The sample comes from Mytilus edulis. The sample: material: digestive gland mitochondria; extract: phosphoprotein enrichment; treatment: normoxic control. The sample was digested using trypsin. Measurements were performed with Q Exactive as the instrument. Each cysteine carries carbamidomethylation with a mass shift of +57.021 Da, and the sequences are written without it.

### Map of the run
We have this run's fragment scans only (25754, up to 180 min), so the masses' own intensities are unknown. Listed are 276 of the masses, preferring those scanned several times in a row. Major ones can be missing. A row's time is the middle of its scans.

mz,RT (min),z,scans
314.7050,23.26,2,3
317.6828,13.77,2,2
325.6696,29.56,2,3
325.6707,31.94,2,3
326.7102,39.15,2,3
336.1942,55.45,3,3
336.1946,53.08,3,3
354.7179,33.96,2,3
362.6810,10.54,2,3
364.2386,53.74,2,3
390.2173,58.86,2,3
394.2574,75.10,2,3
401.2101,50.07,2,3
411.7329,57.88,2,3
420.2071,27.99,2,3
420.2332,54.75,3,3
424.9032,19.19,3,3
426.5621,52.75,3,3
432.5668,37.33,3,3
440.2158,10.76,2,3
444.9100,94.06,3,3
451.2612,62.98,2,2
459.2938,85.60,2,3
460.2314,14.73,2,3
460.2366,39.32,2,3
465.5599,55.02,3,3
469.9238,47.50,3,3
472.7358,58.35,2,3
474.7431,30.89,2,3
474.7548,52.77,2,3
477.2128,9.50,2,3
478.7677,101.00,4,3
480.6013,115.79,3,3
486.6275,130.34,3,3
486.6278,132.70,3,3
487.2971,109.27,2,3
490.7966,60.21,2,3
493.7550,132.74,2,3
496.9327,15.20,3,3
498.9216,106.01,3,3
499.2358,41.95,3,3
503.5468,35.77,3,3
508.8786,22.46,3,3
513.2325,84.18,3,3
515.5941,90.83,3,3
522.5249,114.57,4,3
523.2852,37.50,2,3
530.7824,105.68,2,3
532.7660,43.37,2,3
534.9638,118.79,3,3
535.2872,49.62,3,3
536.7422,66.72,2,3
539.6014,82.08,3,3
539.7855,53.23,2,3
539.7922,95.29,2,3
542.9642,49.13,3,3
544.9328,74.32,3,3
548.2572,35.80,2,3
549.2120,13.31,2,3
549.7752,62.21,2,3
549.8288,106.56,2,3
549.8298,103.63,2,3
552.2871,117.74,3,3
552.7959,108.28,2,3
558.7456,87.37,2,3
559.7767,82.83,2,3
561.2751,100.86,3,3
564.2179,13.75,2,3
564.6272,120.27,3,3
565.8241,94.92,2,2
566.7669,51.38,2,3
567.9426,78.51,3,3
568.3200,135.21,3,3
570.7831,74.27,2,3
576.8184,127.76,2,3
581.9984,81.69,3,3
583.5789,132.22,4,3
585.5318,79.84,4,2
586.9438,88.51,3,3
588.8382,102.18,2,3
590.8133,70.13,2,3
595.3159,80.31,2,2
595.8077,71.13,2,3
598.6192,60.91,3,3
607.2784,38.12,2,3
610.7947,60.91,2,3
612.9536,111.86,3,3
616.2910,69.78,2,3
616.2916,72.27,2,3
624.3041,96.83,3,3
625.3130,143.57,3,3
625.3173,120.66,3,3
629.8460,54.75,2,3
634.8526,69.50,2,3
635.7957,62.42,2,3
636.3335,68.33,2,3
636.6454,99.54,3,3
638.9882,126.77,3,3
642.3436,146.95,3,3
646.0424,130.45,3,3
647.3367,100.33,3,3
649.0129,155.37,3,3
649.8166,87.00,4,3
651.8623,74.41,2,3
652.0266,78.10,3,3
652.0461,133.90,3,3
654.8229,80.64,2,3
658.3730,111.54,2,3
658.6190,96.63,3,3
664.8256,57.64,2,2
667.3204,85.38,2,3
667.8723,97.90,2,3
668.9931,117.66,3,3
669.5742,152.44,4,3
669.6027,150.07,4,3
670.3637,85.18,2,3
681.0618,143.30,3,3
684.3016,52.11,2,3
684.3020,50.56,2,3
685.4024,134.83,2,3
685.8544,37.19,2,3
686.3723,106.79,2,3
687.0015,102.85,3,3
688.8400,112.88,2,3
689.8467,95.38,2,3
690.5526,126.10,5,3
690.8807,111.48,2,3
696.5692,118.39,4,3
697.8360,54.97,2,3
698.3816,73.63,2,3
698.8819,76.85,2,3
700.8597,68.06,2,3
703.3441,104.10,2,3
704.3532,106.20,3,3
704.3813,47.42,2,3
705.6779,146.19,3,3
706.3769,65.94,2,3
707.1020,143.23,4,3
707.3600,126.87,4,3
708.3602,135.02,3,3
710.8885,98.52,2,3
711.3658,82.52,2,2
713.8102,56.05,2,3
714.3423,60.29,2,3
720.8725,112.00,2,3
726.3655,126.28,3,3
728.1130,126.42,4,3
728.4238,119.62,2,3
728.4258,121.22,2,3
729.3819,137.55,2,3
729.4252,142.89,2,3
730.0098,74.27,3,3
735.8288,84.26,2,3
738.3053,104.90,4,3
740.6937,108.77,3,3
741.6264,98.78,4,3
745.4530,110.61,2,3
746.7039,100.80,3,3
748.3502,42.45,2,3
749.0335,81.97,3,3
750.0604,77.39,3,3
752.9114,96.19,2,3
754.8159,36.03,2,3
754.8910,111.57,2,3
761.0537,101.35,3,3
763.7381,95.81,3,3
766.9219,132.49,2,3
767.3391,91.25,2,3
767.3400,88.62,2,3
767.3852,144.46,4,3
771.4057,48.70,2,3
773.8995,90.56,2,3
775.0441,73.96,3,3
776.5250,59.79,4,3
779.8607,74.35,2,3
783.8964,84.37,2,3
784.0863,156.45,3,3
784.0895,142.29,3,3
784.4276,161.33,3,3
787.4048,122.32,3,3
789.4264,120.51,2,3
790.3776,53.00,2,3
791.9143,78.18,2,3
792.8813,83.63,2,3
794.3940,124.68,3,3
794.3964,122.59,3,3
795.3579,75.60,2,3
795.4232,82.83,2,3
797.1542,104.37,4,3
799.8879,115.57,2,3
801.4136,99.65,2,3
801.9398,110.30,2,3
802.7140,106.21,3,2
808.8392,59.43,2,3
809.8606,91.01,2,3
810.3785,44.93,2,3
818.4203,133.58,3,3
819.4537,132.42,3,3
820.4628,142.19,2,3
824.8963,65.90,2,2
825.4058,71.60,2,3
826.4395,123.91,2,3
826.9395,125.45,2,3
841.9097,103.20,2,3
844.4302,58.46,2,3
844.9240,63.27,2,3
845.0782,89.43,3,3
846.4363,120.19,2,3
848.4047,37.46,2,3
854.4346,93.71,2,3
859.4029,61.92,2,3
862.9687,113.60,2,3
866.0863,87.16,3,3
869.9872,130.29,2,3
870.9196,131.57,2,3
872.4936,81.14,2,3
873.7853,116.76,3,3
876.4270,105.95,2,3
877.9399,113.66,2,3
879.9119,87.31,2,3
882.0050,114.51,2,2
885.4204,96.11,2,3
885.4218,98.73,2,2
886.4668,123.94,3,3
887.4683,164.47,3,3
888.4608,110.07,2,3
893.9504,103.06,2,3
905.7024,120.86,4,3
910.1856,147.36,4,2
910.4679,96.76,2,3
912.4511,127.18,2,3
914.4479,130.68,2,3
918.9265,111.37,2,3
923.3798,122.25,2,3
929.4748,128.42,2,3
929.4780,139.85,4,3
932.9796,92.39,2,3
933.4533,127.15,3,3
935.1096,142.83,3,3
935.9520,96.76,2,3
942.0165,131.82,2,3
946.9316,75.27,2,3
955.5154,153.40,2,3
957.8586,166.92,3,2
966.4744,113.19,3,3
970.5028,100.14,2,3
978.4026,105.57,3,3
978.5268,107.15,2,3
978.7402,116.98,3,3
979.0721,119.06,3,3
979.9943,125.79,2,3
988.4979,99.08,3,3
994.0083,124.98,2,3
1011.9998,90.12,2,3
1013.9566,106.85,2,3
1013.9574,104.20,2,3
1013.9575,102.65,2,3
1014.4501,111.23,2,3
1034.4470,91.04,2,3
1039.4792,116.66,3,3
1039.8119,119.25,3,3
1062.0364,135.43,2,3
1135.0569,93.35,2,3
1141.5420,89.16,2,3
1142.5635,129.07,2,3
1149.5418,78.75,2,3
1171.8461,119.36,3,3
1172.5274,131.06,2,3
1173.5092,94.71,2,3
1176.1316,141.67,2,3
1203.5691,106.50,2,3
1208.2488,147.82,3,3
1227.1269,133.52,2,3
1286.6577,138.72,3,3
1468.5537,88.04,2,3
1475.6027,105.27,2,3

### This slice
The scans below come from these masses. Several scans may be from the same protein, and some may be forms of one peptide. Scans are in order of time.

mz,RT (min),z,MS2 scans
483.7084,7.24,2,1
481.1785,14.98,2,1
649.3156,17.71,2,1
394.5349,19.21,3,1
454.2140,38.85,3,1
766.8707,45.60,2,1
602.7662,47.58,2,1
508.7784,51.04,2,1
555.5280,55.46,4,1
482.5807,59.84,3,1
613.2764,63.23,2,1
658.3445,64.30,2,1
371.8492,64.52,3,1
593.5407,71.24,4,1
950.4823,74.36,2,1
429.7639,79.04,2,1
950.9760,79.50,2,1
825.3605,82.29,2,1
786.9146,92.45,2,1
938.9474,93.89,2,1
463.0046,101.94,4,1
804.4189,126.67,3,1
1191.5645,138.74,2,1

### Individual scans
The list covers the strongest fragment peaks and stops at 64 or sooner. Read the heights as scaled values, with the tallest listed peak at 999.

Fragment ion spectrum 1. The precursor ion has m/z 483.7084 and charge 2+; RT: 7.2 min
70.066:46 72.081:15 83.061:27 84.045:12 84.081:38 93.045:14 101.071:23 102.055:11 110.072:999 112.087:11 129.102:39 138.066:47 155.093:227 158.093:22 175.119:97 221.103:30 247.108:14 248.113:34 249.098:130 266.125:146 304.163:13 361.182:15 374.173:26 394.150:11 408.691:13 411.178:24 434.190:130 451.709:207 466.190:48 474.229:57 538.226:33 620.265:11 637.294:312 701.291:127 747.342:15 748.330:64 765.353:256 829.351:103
Candidate peptides:
* HQYSM[+15.9949]ER, confident
From: Protein SSUH2 homolog (MEDL_7578, A0A8S3QBH7)
Assignments:
Imm-E-H2O 84.045
Imm-Q 101.071
Imm-E 102.055
Imm-H 110.072
Imm-R-NH3 112.087
y1-NH3 158.093
y1 175.119
b2-H2O 248.113
b2-NH3 249.098
b2 266.125
y2 304.163
b3-H2O 411.178
p-CH4SO²⁺ 451.709
y4-CH4SO 474.229
y4 538.226
y5-CH4SO 637.294
y5 701.291
y6-CH4SO 765.353
y6 829.351

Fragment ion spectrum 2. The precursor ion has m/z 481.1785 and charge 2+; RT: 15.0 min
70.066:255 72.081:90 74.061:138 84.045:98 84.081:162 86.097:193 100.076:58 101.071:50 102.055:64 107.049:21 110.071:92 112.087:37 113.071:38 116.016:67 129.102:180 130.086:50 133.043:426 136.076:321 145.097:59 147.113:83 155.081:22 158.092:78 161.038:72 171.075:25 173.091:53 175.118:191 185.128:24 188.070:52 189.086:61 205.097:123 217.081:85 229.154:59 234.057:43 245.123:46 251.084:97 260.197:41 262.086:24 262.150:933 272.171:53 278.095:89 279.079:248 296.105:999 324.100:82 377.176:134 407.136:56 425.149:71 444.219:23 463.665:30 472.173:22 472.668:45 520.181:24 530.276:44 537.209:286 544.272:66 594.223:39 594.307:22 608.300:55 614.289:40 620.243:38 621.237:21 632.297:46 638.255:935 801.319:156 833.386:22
Candidate peptides:
* CYTCDSR, confident
From: Protein quiver (MEDL_61904, A0A8S3UVL6)
Assignments:
Imm-T 74.061
Imm-R-NH3 112.087
a1 133.043
Imm-Y 136.076
y1-NH3 158.092
y1 175.118
y2-NH3 245.123
internal TC 262.086
y2 262.150
a2 296.105
b2 324.100
y3 377.176
b3-H2O 407.136
b3 425.149
p-H2O²⁺ 472.173
p-NH3²⁺ 472.668
y4-NH3 520.181
y4 537.209
y5-H2O 620.243
y5 638.255
y6 801.319

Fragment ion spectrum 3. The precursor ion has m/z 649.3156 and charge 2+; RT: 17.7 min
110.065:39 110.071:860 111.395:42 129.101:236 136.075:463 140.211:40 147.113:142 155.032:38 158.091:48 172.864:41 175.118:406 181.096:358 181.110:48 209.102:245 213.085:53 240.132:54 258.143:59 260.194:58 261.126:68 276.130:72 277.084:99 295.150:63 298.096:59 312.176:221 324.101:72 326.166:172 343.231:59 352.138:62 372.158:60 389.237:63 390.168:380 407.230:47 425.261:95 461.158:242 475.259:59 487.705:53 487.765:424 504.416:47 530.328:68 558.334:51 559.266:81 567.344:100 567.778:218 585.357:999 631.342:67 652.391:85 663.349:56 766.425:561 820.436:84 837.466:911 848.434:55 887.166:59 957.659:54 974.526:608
Candidate peptides:
* YCHANNIIHR, confident
From: Peripheral plasma membrane protein CASK (MEDL_45082, A0A8S3TPR1)
Assignments:
Imm-H 110.071
Imm-Y 136.075
y1-NH3 158.091
y1 175.118
internal HA-CO 181.110
internal HA 209.102
y2-NH3 295.150
internal CH 298.096
y2 312.176
b2 324.101
y3 425.261
b3 461.158
y8²⁺ 487.765
y9-NH3²⁺ 559.266
y9²⁺ 567.778
y5 652.391
y6 766.425
y7-NH3 820.436
y7 837.466
y8 974.526

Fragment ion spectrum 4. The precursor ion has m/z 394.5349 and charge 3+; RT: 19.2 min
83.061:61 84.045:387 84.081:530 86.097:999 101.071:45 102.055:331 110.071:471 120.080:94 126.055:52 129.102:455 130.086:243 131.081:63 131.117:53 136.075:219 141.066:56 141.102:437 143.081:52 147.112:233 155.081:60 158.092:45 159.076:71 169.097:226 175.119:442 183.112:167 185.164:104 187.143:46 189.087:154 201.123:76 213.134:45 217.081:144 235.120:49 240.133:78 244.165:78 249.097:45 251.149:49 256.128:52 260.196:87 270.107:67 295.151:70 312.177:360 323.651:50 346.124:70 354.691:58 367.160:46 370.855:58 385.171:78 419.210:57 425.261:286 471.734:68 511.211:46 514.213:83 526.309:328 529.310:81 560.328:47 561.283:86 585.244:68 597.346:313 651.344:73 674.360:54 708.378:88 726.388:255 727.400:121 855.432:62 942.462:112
Candidate peptides:
* [-17.0265]-QTVNETTLHR, fairly confident
From: Innexin (MEDL_63518, A0A8S3V638)
Assignments:
a1 84.045
Imm-L/I 86.097
Imm-Q 101.071
Imm-E 102.055
Imm-H 110.071
y1-NH3 158.092
y1 175.119
y3²⁺ 213.134
y2-NH3 295.151
y2 312.177
y3 425.261
y4 526.309

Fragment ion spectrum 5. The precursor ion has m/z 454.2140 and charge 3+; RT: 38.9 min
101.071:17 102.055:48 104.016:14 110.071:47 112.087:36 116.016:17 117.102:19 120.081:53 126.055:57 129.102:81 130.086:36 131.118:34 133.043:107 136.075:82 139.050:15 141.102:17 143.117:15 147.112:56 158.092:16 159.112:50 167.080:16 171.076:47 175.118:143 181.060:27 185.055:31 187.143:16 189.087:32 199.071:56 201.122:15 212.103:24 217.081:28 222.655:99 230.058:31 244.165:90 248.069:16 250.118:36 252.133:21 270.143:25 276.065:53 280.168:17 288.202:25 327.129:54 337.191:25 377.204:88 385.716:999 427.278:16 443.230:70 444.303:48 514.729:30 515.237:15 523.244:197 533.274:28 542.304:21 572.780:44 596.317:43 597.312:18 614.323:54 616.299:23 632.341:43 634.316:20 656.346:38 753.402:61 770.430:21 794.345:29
Candidate peptides:
* ESVCDPNDLRR, confident
From: Neuronal membrane glycoprotein M6-b (MEDL_50604, A0A8S3TYU8)
Assignments:
a1 102.055
Imm-R-NH3 112.087
Imm-C(cam) 133.043
y1-NH3 158.092
y1 175.118
a2 189.087
b2-H2O 199.071
internal PN 212.103
b2 217.081
y3²⁺ 222.655
internal CD-CO 248.069
internal CD 276.065
y4²⁺ 280.168
internal DPN 327.129
y5²⁺ 337.191
y6-NH3²⁺ 377.204
y6²⁺ 385.716
y3-NH3 427.278
y7²⁺ 443.230
y3 444.303
y8-NH3²⁺ 514.729
y8²⁺ 523.244
y4-NH3 542.304
y9²⁺ 572.780
internal PNDLR 596.317
y10²⁺ 616.299
y5-NH3 656.346
y6-NH3 753.402
y6 770.430

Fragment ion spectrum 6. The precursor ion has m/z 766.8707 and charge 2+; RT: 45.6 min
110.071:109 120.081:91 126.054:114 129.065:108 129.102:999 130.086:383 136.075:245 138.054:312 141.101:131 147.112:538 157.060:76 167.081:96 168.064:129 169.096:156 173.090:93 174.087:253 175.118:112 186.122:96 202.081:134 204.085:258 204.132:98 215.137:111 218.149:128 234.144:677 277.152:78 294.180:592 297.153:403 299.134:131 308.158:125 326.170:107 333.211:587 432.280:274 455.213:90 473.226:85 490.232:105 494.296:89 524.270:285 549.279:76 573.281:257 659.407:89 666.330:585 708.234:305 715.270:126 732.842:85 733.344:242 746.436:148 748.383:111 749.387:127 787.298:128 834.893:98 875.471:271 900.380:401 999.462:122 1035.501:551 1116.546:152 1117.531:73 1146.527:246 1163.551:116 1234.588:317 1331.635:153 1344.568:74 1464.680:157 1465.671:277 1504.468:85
Candidate peptides:
* NSPAQCESNLVVSK, confident
From: Peripheral plasma membrane protein CASK (MEDL_45082, A0A8S3TPR1)
Assignments:
y1-H2O 129.102
y1-NH3 130.086
internal PA-CO 141.101
y1 147.112
internal PA 169.096
a2 174.087
b2 202.081
y2 234.144
internal PAQ 297.153
b3 299.134
y3 333.211
y4 432.280
y10-H2O²⁺ 573.281
y6 659.407
y12²⁺ 666.330
y7 746.436
b7 787.298
y8 875.471
y9 1035.501
y10-NH3 1146.527
y10 1163.551
y11 1234.588
y12 1331.635

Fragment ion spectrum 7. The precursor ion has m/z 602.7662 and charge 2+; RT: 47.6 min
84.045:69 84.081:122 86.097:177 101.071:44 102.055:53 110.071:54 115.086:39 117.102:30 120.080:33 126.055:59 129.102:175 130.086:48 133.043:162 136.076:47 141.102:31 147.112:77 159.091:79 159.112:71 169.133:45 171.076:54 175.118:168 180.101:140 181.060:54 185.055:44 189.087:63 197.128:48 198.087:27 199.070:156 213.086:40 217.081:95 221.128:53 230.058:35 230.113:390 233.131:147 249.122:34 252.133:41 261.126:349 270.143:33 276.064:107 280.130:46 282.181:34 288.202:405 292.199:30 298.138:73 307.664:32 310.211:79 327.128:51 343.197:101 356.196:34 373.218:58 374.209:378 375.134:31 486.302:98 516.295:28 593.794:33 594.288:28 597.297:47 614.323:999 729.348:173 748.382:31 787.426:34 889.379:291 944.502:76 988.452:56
Relative to scan 5, this peptide measures about 156.10 Da lighter. The peaks in common include that scan's b2 and y1. Shifted by that mass, divided by the ion's charge: that scan's y3 to 288.202 (y2 here), y6 to 614.323 (y5 here), y6²⁺ to 307.664 (y5²⁺ here).
Candidate peptides:
* ESVCDPNDLR, confident
From: Neuronal membrane glycoprotein M6-b (MEDL_50604, A0A8S3TYU8)
Assignments:
Imm-E-H2O 84.045
Imm-L/I 86.097
a1 102.055
Imm-C(cam) 133.043
y1 175.118
a2 189.087
b2-H2O 199.070
internal DP 213.086
b2 217.081
internal CD 276.064
y2 288.202
b3-H2O 298.138
y5²⁺ 307.664
internal DPN 327.128
internal VCD 375.134
y5-NH3 597.297
y5 614.323
y6 729.348
y7 889.379
y8 988.452

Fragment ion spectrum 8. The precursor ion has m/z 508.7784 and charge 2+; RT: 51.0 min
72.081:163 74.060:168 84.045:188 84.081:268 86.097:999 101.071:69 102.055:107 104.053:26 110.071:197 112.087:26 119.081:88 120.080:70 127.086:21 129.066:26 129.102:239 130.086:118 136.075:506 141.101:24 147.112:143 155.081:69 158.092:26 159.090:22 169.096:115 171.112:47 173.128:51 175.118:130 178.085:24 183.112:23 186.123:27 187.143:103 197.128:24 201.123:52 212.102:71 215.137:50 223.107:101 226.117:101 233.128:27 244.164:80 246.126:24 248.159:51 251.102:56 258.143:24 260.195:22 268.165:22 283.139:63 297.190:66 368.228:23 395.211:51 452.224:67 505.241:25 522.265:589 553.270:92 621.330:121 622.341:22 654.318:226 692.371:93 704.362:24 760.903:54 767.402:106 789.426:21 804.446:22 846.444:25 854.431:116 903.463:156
Candidate peptides:
* GLPGAMTEIK, leaning
From: DNA 3'-5' helicase (MEDL_67394, A0A8S3VM23), if the peptide is right
Assignments:
Imm-T 74.060
Imm-E-H2O 84.045
Imm-K-NH3 84.081
Imm-L/I 86.097
Imm-E 102.055
Imm-M 104.053
y1-H2O 129.102
y1-NH3 130.086
y1 147.112
b2 171.112
internal PGA 226.117
y2 260.195
b3 268.165
y5 621.330
y6 692.371
y8 846.444
Likely also present: YSITTGGYR, 2+, precursor 509.25. Ions: y1 175.118, b2 251.102, y4 452.224, y5 553.270, y6 654.318, y7 767.402, y8 854.431

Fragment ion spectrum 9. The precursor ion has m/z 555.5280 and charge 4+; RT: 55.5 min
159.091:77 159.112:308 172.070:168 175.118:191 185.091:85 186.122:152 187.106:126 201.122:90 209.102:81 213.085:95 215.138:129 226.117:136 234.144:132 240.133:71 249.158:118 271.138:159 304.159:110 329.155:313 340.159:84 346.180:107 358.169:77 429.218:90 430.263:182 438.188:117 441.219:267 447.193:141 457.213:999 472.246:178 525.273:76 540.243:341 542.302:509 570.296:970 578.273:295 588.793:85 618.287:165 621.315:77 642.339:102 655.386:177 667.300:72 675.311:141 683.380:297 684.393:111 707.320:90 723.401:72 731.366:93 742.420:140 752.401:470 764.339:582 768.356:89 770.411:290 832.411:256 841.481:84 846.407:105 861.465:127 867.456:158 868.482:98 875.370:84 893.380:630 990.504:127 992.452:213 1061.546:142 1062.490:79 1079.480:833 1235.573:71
Candidate peptides:
* RGDQLLSVNGVSVEGEHHER isolated at M+1, confident
From: LIN7 (MEDL_50018, A0A8S3U9Q6)
Assignments:
internal SV-CO 159.112
internal NG 172.070
y1 175.118
internal SV 187.106
internal LS 201.122
internal VNG 271.138
y2 304.159
b3 329.155
internal SVNG 358.169
a4 429.218
y7-H2O²⁺ 438.188
y3 441.219
y7²⁺ 447.193
b4 457.213
y9²⁺ 540.243
a5 542.302
b5 570.296
y4 578.273
y11²⁺ 618.287
a6 655.386
y12²⁺ 675.311
b6 683.380
y5 707.320
a7 742.420
b7-H2O 752.401
y6 764.339
y14²⁺ 768.356
b7 770.411
y7-H2O 875.370
y7 893.380
y8 992.452
y9 1079.480
y11 1235.573

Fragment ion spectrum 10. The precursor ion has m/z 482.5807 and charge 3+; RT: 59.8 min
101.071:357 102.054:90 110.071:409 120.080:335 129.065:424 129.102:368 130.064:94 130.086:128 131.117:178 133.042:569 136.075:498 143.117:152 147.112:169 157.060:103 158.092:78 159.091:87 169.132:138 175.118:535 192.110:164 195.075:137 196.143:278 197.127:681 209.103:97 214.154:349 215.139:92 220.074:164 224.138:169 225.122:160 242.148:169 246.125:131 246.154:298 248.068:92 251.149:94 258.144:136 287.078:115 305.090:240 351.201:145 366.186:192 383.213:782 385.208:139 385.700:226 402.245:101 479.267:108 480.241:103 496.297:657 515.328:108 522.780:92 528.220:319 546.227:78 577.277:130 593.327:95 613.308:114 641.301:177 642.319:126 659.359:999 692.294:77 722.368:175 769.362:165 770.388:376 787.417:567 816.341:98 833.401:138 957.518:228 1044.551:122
Candidate peptides:
* QICSGLQYLHAR, confident
From: non-specific serine/threonine protein kinase (MEDL_17241, A0A8S3R7B0)
Assignments:
a1 101.071
Imm-H 110.071
Imm-C(cam) 133.042
Imm-Y 136.075
y1-NH3 158.092
y1 175.118
y3²⁺ 192.110
internal HA 209.103
a2 214.154
internal CS-CO 220.074
b2-H2O 224.138
b2-NH3 225.122
b2 242.148
y2 246.154
internal CS 248.068
internal LH 251.149
internal SGL 258.144
internal CSG-H2O 287.078
internal CSG 305.090
y3-NH3 366.186
y3 383.213
y6-NH3²⁺ 385.700
y8²⁺ 479.267
y4 496.297
y9²⁺ 522.780
b5-H2O 528.220
b5 546.227
b6-H2O 641.301
y5 659.359
b7-H2O 769.362
y6-NH3 770.388
y6 787.417
y8 957.518
y9 1044.551

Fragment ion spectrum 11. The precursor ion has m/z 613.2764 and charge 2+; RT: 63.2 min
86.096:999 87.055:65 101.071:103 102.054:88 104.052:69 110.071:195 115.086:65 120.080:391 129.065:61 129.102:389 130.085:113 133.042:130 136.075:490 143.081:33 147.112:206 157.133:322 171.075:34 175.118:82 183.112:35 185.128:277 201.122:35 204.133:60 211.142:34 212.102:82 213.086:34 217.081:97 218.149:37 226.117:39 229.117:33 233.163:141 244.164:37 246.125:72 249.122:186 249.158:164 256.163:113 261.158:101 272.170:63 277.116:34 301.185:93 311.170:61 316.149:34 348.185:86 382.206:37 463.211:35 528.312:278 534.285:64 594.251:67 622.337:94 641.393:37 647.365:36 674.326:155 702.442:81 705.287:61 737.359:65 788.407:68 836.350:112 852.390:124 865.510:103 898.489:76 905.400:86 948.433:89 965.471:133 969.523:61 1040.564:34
Candidate peptides:
* EFINQMDGSGK, confident
From: Coiled-coil domain-containing protein 81 (MEDL_35641, A0A8S3SV20)
Assignments:
Imm-L/I 86.096
Imm-N 87.055
Imm-Q 101.071
a1 102.054
Imm-M 104.052
Imm-F 120.080
y1-H2O 129.102
y1-NH3 130.085
y1 147.112
y2 204.133
a2 249.122
b2 277.116
y4 348.185
y5 463.211
y6 594.251
y7-NH3 705.287
y8 836.350
Likely also present: ALAAEQLPNVAK, 2+, precursor 612.85. Ions: b2 185.128, y2 218.149, b3 256.163, y5 528.312, y6 641.393, y8 898.489, y9 969.523, y10 1040.564

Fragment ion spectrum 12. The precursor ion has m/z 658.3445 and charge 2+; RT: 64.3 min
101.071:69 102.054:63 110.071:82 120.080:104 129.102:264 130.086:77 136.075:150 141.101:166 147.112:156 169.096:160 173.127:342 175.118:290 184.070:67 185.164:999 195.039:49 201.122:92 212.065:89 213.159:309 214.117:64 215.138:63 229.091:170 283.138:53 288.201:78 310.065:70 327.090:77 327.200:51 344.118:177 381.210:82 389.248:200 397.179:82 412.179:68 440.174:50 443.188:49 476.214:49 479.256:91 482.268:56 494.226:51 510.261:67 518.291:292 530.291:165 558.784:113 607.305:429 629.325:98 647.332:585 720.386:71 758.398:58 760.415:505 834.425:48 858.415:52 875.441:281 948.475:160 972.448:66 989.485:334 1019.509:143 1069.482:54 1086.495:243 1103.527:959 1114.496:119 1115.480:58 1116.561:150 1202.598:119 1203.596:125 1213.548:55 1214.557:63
Candidate peptides:
* IVNNDIEETIR, confident
From: Peripheral plasma membrane protein CASK (MEDL_45082, A0A8S3TPR1)
Assignments:
Imm-E 102.054
y1 175.118
a2 185.164
b2 213.159
internal VN 214.117
internal TI 215.138
internal NN 229.091
y2 288.201
b3 327.200
internal NND 344.118
y3 389.248
internal VNND 443.188
y4 518.291
y5-H2O 629.325
y5 647.332
y6 760.415
y7-NH3 858.415
y7 875.441
y8-NH3 972.448
y8 989.485
y9-NH3 1086.495
y9 1103.527
y10 1202.598
y10 13C 1203.596

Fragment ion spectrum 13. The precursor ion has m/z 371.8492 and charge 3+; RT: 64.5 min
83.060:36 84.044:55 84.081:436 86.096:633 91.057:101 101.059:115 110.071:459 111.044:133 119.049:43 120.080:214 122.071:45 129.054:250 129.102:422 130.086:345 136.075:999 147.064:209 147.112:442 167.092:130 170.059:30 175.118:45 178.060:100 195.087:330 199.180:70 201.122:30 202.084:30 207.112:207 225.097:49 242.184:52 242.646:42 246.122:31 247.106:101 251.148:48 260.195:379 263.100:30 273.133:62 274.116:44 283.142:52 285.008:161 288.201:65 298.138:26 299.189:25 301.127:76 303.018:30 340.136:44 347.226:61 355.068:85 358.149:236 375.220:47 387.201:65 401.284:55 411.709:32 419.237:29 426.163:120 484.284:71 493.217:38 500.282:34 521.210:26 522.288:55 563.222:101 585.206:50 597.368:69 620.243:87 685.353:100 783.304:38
Candidate peptides:
* AYGHYFDLK, confident
From: Peripheral plasma membrane protein CASK (MEDL_45082, A0A8S3TPR1)
Assignments:
Imm-K-NH3 84.081
Imm-L/I 86.096
Imm-H 110.071
Imm-F 120.080
y1-H2O 129.102
y1-NH3 130.086
Imm-Y 136.075
y1 147.112
internal GH-CO 167.092
internal GH 195.087
a2 207.112
y2-H2O 242.184
y2 260.195
internal FD 263.100
internal HY-CO 273.133
b3-H2O 274.116
internal HY 301.127
internal YGH 358.149
y3 375.220
y6²⁺ 411.709
internal YFD 426.163
internal YGHY 521.210
y4 522.288
internal HYFD 563.222
y5 685.353

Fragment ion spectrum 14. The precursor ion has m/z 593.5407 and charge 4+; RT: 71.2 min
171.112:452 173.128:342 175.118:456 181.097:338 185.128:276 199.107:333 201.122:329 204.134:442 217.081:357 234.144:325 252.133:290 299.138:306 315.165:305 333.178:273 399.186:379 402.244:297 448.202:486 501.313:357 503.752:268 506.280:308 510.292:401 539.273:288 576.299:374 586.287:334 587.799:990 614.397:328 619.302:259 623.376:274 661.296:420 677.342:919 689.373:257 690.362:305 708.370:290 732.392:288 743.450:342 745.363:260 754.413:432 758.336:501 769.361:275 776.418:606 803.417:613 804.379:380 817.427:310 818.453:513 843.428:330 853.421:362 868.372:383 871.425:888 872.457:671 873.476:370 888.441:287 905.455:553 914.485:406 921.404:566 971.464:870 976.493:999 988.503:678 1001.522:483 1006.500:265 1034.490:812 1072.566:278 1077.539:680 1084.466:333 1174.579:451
Candidate peptides:
* LGIEHGTYYYPTAEVTKDEGK, confident
From: a variant or close relative of DNAJC10 (MEDL_47764, A0A8S3TVC8)
Assignments:
b2 171.112
internal VT-CO 173.128
internal PT-H2O 181.097
internal PT 199.107
internal VT 201.122
y2 204.134
y3-H2O 315.165
y3 333.178
internal PTAE 399.186
y4 448.202
y10²⁺ 539.273
y5 576.299
y11²⁺ 587.799
y6 677.342
b7-H2O 690.362
b7 708.370
y7 776.418
a8 843.428
b8-H2O 853.421
b8 871.425
y8 905.455
y9 976.493
a9 1006.500
b9 1034.490
y10 1077.539
y11 1174.579

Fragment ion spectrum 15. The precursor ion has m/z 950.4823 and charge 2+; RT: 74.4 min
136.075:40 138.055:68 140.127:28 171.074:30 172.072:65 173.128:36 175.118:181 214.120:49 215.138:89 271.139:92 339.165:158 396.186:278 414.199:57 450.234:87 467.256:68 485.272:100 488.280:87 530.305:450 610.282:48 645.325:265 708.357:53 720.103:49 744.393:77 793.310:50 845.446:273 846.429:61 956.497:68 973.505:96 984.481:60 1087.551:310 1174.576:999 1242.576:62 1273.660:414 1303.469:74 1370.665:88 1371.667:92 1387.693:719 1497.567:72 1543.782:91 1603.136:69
Candidate peptides:
* EINGVNVSNQTVDNLQR, confident
From: Peripheral plasma membrane protein CASK (MEDL_45082, A0A8S3TPR1)
Assignments:
internal NG 172.072
y1 175.118
internal VN 214.120
a2 215.138
internal NGV 271.139
b3-H2O 339.165
b4-H2O 396.186
b4 414.199
y4 530.305
b6-NH3 610.282
y5 645.325
b7-H2O 708.357
y6 744.393
y7 845.446
y8 973.505
y9 1087.551
y10 1174.576
y11 1273.660
b13 1370.665
b13 13C 1371.667
y12 1387.693
y14 1543.782

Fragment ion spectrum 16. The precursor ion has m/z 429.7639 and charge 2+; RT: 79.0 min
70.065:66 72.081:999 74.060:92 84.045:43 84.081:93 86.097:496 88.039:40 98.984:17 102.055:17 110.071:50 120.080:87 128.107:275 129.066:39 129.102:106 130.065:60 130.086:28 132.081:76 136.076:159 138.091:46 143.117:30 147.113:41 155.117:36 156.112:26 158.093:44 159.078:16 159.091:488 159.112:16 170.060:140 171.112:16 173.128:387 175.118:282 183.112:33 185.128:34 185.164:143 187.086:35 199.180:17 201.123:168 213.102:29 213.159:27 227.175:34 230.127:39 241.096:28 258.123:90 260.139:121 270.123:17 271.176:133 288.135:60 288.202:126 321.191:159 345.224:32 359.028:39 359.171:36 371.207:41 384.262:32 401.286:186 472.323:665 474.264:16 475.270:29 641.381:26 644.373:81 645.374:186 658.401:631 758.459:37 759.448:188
Candidate peptides:
* TVAWLIR, leaning
* TVWALIR, doubtful
From: WDTC1 (MEDL_27444, A0A8S3RV12), if the peptide is right
Assignments under the best match:
Imm-V 72.081
a1 74.060
Imm-L/I 86.097
internal VA-CO 143.117
y1-NH3 158.093
Imm-W 159.091
internal VA 171.112
a2 173.128
y1 175.118
b2-H2O 183.112
internal LI-CO 199.180
b2 201.123
internal LI 227.175
internal AW-CO 230.127
internal AW 258.123
y2-NH3 271.176
y2 288.202
y5-NH3²⁺ 321.191
internal AWL 371.207
y3-NH3 384.262
y3 401.286
y5-NH3 641.381
y5 658.401

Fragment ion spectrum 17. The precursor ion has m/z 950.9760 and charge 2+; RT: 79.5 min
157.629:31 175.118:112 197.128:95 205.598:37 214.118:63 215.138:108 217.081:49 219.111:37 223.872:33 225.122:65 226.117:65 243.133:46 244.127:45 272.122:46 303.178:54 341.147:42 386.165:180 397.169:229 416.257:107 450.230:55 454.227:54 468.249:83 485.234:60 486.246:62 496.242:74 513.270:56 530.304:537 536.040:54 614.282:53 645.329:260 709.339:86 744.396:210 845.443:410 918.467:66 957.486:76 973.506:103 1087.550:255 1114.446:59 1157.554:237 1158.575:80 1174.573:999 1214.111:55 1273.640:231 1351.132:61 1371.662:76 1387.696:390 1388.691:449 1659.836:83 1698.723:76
Against scan 15, the neutral mass is about 0.99 Da heavier. The peaks in common include scan 15's y5, y6, y7, y8, y9, y10, y11 and y12. Moved by the same mass: scan 15's b13 to 1371.662.
Candidate peptides:
* EIN[+0.9840]GVNVSNQTVDNLQR, fairly confident
* EINGVNVSNQTVDNLQR isolated at M+1, doubtful
From: Peripheral plasma membrane protein CASK (MEDL_45082, A0A8S3TPR1)
Assignments under the best match:
y1 175.118
internal VN 214.118
a2 215.138
b2-H2O 225.122
b2 243.133
internal N[+0.9840]GV 272.122
y2 303.178
internal N[+0.9840]GVN 386.165
b4-H2O 397.169
y3 416.257
b5-H2O 496.242
y4-NH3 513.270
y4 530.304
y5 645.329
b7-H2O 709.339
y6 744.396
y7 845.443
y8 973.506
y9 1087.550
b11 1157.554
y10 1174.573
y11 1273.640
b13 1371.662
y12 1387.696
y12 13C 1388.691

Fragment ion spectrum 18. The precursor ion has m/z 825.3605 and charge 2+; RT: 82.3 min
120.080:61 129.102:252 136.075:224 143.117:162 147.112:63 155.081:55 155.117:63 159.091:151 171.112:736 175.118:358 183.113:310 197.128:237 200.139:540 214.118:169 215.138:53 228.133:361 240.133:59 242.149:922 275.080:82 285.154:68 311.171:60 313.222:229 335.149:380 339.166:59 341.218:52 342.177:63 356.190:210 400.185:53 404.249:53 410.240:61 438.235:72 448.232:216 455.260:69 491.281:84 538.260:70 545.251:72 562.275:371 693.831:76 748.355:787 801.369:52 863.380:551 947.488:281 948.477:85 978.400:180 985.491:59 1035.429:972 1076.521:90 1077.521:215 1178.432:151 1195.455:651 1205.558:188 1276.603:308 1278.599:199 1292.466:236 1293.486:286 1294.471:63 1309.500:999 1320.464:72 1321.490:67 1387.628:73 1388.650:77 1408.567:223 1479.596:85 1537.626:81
Candidate peptides:
* IGAVNCGDDWNLCR, confident
From: DNAJC10 (MEDL_47764, A0A8S3TVC8)
Assignments:
a2 143.117
Imm-W 159.091
b2 171.112
y1 175.118
internal NL-CO 200.139
internal VN 214.118
internal NL 228.133
b3 242.149
internal NC 275.080
internal AVN 285.154
a4 313.222
y2 335.149
b4 341.218
internal GAVN 342.177
b5-NH3 438.235
y3 448.232
b5 455.260
y4-NH3 545.251
y4 562.275
y5 748.355
y6 863.380
y7 978.400
y8 1035.429
y9-NH3 1178.432
y9 1195.455
y10-NH3 1292.466
y10 1309.500
y11 1408.567
y12 1479.596

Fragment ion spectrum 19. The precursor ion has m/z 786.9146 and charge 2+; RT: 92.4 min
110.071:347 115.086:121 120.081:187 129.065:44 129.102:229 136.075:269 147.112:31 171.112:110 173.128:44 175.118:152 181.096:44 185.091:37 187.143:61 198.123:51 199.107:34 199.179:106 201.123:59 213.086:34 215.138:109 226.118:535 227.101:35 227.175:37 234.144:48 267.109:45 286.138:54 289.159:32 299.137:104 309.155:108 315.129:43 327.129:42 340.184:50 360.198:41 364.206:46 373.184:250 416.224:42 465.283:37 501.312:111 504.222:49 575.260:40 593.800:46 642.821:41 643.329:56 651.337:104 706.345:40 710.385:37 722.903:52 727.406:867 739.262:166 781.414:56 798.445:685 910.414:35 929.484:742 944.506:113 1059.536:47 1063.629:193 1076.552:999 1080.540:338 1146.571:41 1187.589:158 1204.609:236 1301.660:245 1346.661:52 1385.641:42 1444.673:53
Candidate peptides:
* IGTPQFMAPEIVNR, confident
From: Peripheral plasma membrane protein CASK (MEDL_45082, A0A8S3TPR1)
Assignments:
Imm-F 120.081
b2 171.112
y1 175.118
internal TP-H2O 181.096
internal PQ-CO 198.123
internal TP 199.107
internal PQ 226.118
internal PE 227.101
y2 289.159
internal PEI 340.184
internal PQF 373.184
y4 501.312
internal PQFM 504.222
internal PQFMA 575.260
y10-H2O²⁺ 593.800
y11-NH3²⁺ 642.821
y11²⁺ 651.337
y6-NH3 710.385
y6 727.406
y7-NH3 781.414
y7 798.445
y8 929.484
y9 1076.552
y10-NH3 1187.589
y10 1204.609
y11 1301.660

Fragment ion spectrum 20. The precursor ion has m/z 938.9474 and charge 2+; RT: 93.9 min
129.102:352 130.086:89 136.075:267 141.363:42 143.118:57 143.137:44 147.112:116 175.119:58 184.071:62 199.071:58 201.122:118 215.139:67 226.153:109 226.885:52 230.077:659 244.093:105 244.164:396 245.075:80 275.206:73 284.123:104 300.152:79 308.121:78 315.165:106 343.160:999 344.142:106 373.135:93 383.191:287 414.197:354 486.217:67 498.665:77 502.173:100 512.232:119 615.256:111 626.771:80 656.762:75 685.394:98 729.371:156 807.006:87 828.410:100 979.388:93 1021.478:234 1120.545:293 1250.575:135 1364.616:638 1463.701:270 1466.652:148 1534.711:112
Candidate peptides:
* NDLAVDEVYENEEIPK, confident
From: Uncharacterized protein (MEDL_58366, A0A8S3URN6)
Assignments:
y1-H2O 129.102
y1-NH3 130.086
Imm-Y 136.075
y1 147.112
y2-H2O 226.153
b2 230.077
internal EN 244.093
y2 244.164
internal DE 245.075
internal DLA 300.152
a3 315.165
b3 343.160
internal VDE 344.142
internal ENE 373.135
b4 414.197
internal NEEI 486.217
internal ENEE 502.173
y6 729.371
y8 1021.478
y9 1120.545
y11 1364.616
y12 1463.701
y13 1534.711

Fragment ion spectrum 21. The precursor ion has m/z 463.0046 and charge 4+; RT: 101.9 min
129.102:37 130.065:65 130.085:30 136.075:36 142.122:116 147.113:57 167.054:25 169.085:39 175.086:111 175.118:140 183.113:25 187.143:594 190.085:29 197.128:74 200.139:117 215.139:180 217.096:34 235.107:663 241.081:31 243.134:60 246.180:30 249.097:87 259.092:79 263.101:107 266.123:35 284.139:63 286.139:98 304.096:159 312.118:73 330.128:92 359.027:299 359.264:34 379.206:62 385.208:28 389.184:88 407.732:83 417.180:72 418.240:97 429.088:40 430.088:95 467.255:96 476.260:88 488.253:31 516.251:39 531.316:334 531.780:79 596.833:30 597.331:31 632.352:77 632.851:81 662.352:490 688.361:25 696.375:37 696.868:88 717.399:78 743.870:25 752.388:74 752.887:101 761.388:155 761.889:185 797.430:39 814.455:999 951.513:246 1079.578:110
Candidate peptides:
* ITIEEALQHPWIKDR, confident
From: Peripheral plasma membrane protein CASK (MEDL_45082, A0A8S3TPR1)
Assignments:
y1 175.118
a2 187.143
b2-H2O 197.128
b2 215.139
internal EE-H2O 241.081
internal IE 243.134
internal EE 259.092
internal QH 266.123
internal PW 284.139
internal EEA-H2O 312.118
internal EEA 330.128
internal LQH 379.206
y6²⁺ 407.732
y3 418.240
y7-H2O²⁺ 467.255
y7²⁺ 476.260
y4 531.316
y8-NH3²⁺ 531.780
y9²⁺ 596.833
y9²⁺ 13C 597.331
y10²⁺ 632.352
y10²⁺ 13C 632.851
y11-NH3²⁺ 688.361
y11²⁺ 696.868
y5 717.399
y12-H2O²⁺ 752.388
y12-NH3²⁺ 752.887
y12²⁺ 761.388
y12²⁺ 13C 761.889
y6-NH3 797.430
y6 814.455
y7 951.513
y8 1079.578

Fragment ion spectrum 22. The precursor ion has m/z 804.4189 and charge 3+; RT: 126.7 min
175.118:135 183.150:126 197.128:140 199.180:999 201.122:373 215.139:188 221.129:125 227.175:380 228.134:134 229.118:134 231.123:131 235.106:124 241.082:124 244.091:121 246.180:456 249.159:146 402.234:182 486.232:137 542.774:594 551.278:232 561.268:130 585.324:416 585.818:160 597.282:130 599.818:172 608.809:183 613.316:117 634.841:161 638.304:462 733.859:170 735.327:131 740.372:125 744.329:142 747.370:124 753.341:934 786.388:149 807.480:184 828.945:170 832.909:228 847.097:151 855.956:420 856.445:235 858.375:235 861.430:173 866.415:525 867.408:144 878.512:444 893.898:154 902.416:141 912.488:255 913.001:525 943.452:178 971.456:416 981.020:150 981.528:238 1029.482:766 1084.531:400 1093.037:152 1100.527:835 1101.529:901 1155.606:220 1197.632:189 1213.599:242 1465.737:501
Candidate peptides:
* LLSDFKHENIIAYIDSFQEK isolated at M+1, fairly confident
From: non-specific serine/threonine protein kinase (MEDL_17241, A0A8S3R7B0)
Assignments:
a2 199.180
b2 227.175
b9²⁺ 542.774
y4 551.278
y5 638.304
y6-H2O 735.327
y6 753.341
y7 866.415
y8 1029.482
b9 1084.531
y9 1100.527
y9 13C 1101.529
b10 1197.632
y10 1213.599

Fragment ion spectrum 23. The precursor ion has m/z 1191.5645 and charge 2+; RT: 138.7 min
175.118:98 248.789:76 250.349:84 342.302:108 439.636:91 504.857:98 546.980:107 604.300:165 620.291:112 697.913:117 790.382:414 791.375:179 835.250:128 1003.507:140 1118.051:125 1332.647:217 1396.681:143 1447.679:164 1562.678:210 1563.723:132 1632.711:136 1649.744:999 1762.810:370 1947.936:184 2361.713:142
Candidate peptides:
* FSSINALSDDDLTNVWENVSR, confident
From: Coiled-coil domain-containing protein 81 (MEDL_35641, A0A8S3SV20)
Assignments:
y1 175.118
y5 604.300
y6 790.382
y8 1003.507
y20²⁺ 1118.051
y11 1332.647
y12 1447.679
y13 1562.678
y14-NH3 1632.711
y14 1649.744
y15 1762.810
y17 1947.936

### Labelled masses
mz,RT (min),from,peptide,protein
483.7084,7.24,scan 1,HQYSM[+15.9949]ER,Protein SSUH2 homolog (A0A8S3QBH7)
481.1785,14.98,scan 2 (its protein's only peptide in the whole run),CYTCDSR,Protein quiver (A0A8S3UVL6) (rests on one peptide)
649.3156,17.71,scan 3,YCHANNIIHR,Peripheral plasma membrane protein CASK (A0A8S3TPR1)
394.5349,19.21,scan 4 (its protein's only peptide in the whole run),[-17.0265]-QTVNETTLHR,Innexin (A0A8S3V638) (rests on one peptide)
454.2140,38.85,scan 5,ESVCDPNDLRR,Neuronal membrane glycoprotein M6-b (A0A8S3TYU8)
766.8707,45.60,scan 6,NSPAQCESNLVVSK,Peripheral plasma membrane protein CASK (A0A8S3TPR1)
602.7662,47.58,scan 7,ESVCDPNDLR,Neuronal membrane glycoprotein M6-b (A0A8S3TYU8)
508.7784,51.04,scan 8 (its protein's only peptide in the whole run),GLPGAMTEIK (uncertain),"DNA 3'-5' helicase (A0A8S3VM23), if the peptide is right (rests on one peptide)"
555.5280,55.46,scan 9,RGDQLLSVNGVSVEGEHHER isolated at M+1,LIN7 (A0A8S3U9Q6)
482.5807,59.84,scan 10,QICSGLQYLHAR,non-specific serine/threonine protein kinase (A0A8S3R7B0)
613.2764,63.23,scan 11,EFINQMDGSGK,Coiled-coil domain-containing protein 81 (A0A8S3SV20)
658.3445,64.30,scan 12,IVNNDIEETIR,Peripheral plasma membrane protein CASK (A0A8S3TPR1)
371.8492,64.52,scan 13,AYGHYFDLK,Peripheral plasma membrane protein CASK (A0A8S3TPR1)
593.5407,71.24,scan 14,LGIEHGTYYYPTAEVTKDEGK,a variant or close relative of DNAJC10 (A0A8S3TVC8)
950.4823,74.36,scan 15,EINGVNVSNQTVDNLQR,Peripheral plasma membrane protein CASK (A0A8S3TPR1)
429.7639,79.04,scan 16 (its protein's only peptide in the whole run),TVAWLIR (uncertain),"WDTC1 (A0A8S3RV12), if the peptide is right (rests on one peptide)"
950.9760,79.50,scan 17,EIN[+0.9840]GVNVSNQTVDNLQR (modification uncertain),Peripheral plasma membrane protein CASK (A0A8S3TPR1)
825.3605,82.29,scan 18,IGAVNCGDDWNLCR,DNAJC10 (A0A8S3TVC8)
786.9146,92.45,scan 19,IGTPQFMAPEIVNR,Peripheral plasma membrane protein CASK (A0A8S3TPR1)
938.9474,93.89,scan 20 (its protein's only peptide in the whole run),NDLAVDEVYENEEIPK,Uncharacterized protein (A0A8S3URN6) (rests on one peptide)
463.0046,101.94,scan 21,ITIEEALQHPWIKDR,Peripheral plasma membrane protein CASK (A0A8S3TPR1)
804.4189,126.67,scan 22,LLSDFKHENIIAYIDSFQEK isolated at M+1,non-specific serine/threonine protein kinase (A0A8S3R7B0)
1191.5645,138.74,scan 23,FSSINALSDDDLTNVWENVSR,Coiled-coil domain-containing protein 81 (A0A8S3SV20)

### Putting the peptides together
- Scans 3, 6, 12, 13, 15, 17, 19 and 21: 7 peptides of Peripheral plasma membrane protein CASK (MEDL_45082, A0A8S3TPR1). These scans cover residues 179-188, 228-241, 312-326, 578-594, 613-626 and 846-865 of its 887 residues.
- Scans 5 and 7: 2 peptides of Neuronal membrane glycoprotein M6-b (MEDL_50604, A0A8S3TYU8). These scans cover residues 179-189 of its 257 residues.
- Scans 10 and 22: 2 peptides of non-specific serine/threonine protein kinase (MEDL_17241, A0A8S3R7B0). These scans cover residues 61-80 and 118-129 of its 465 residues.
- Scans 11 and 23: 2 peptides of Coiled-coil domain-containing protein 81 (MEDL_35641, A0A8S3SV20). These scans cover residues 16-36 and 167-177 of its 472 residues.
- Scans 14 and 18: 2 peptides of DNAJC10 (MEDL_47764, A0A8S3TVC8) or of its close relatives.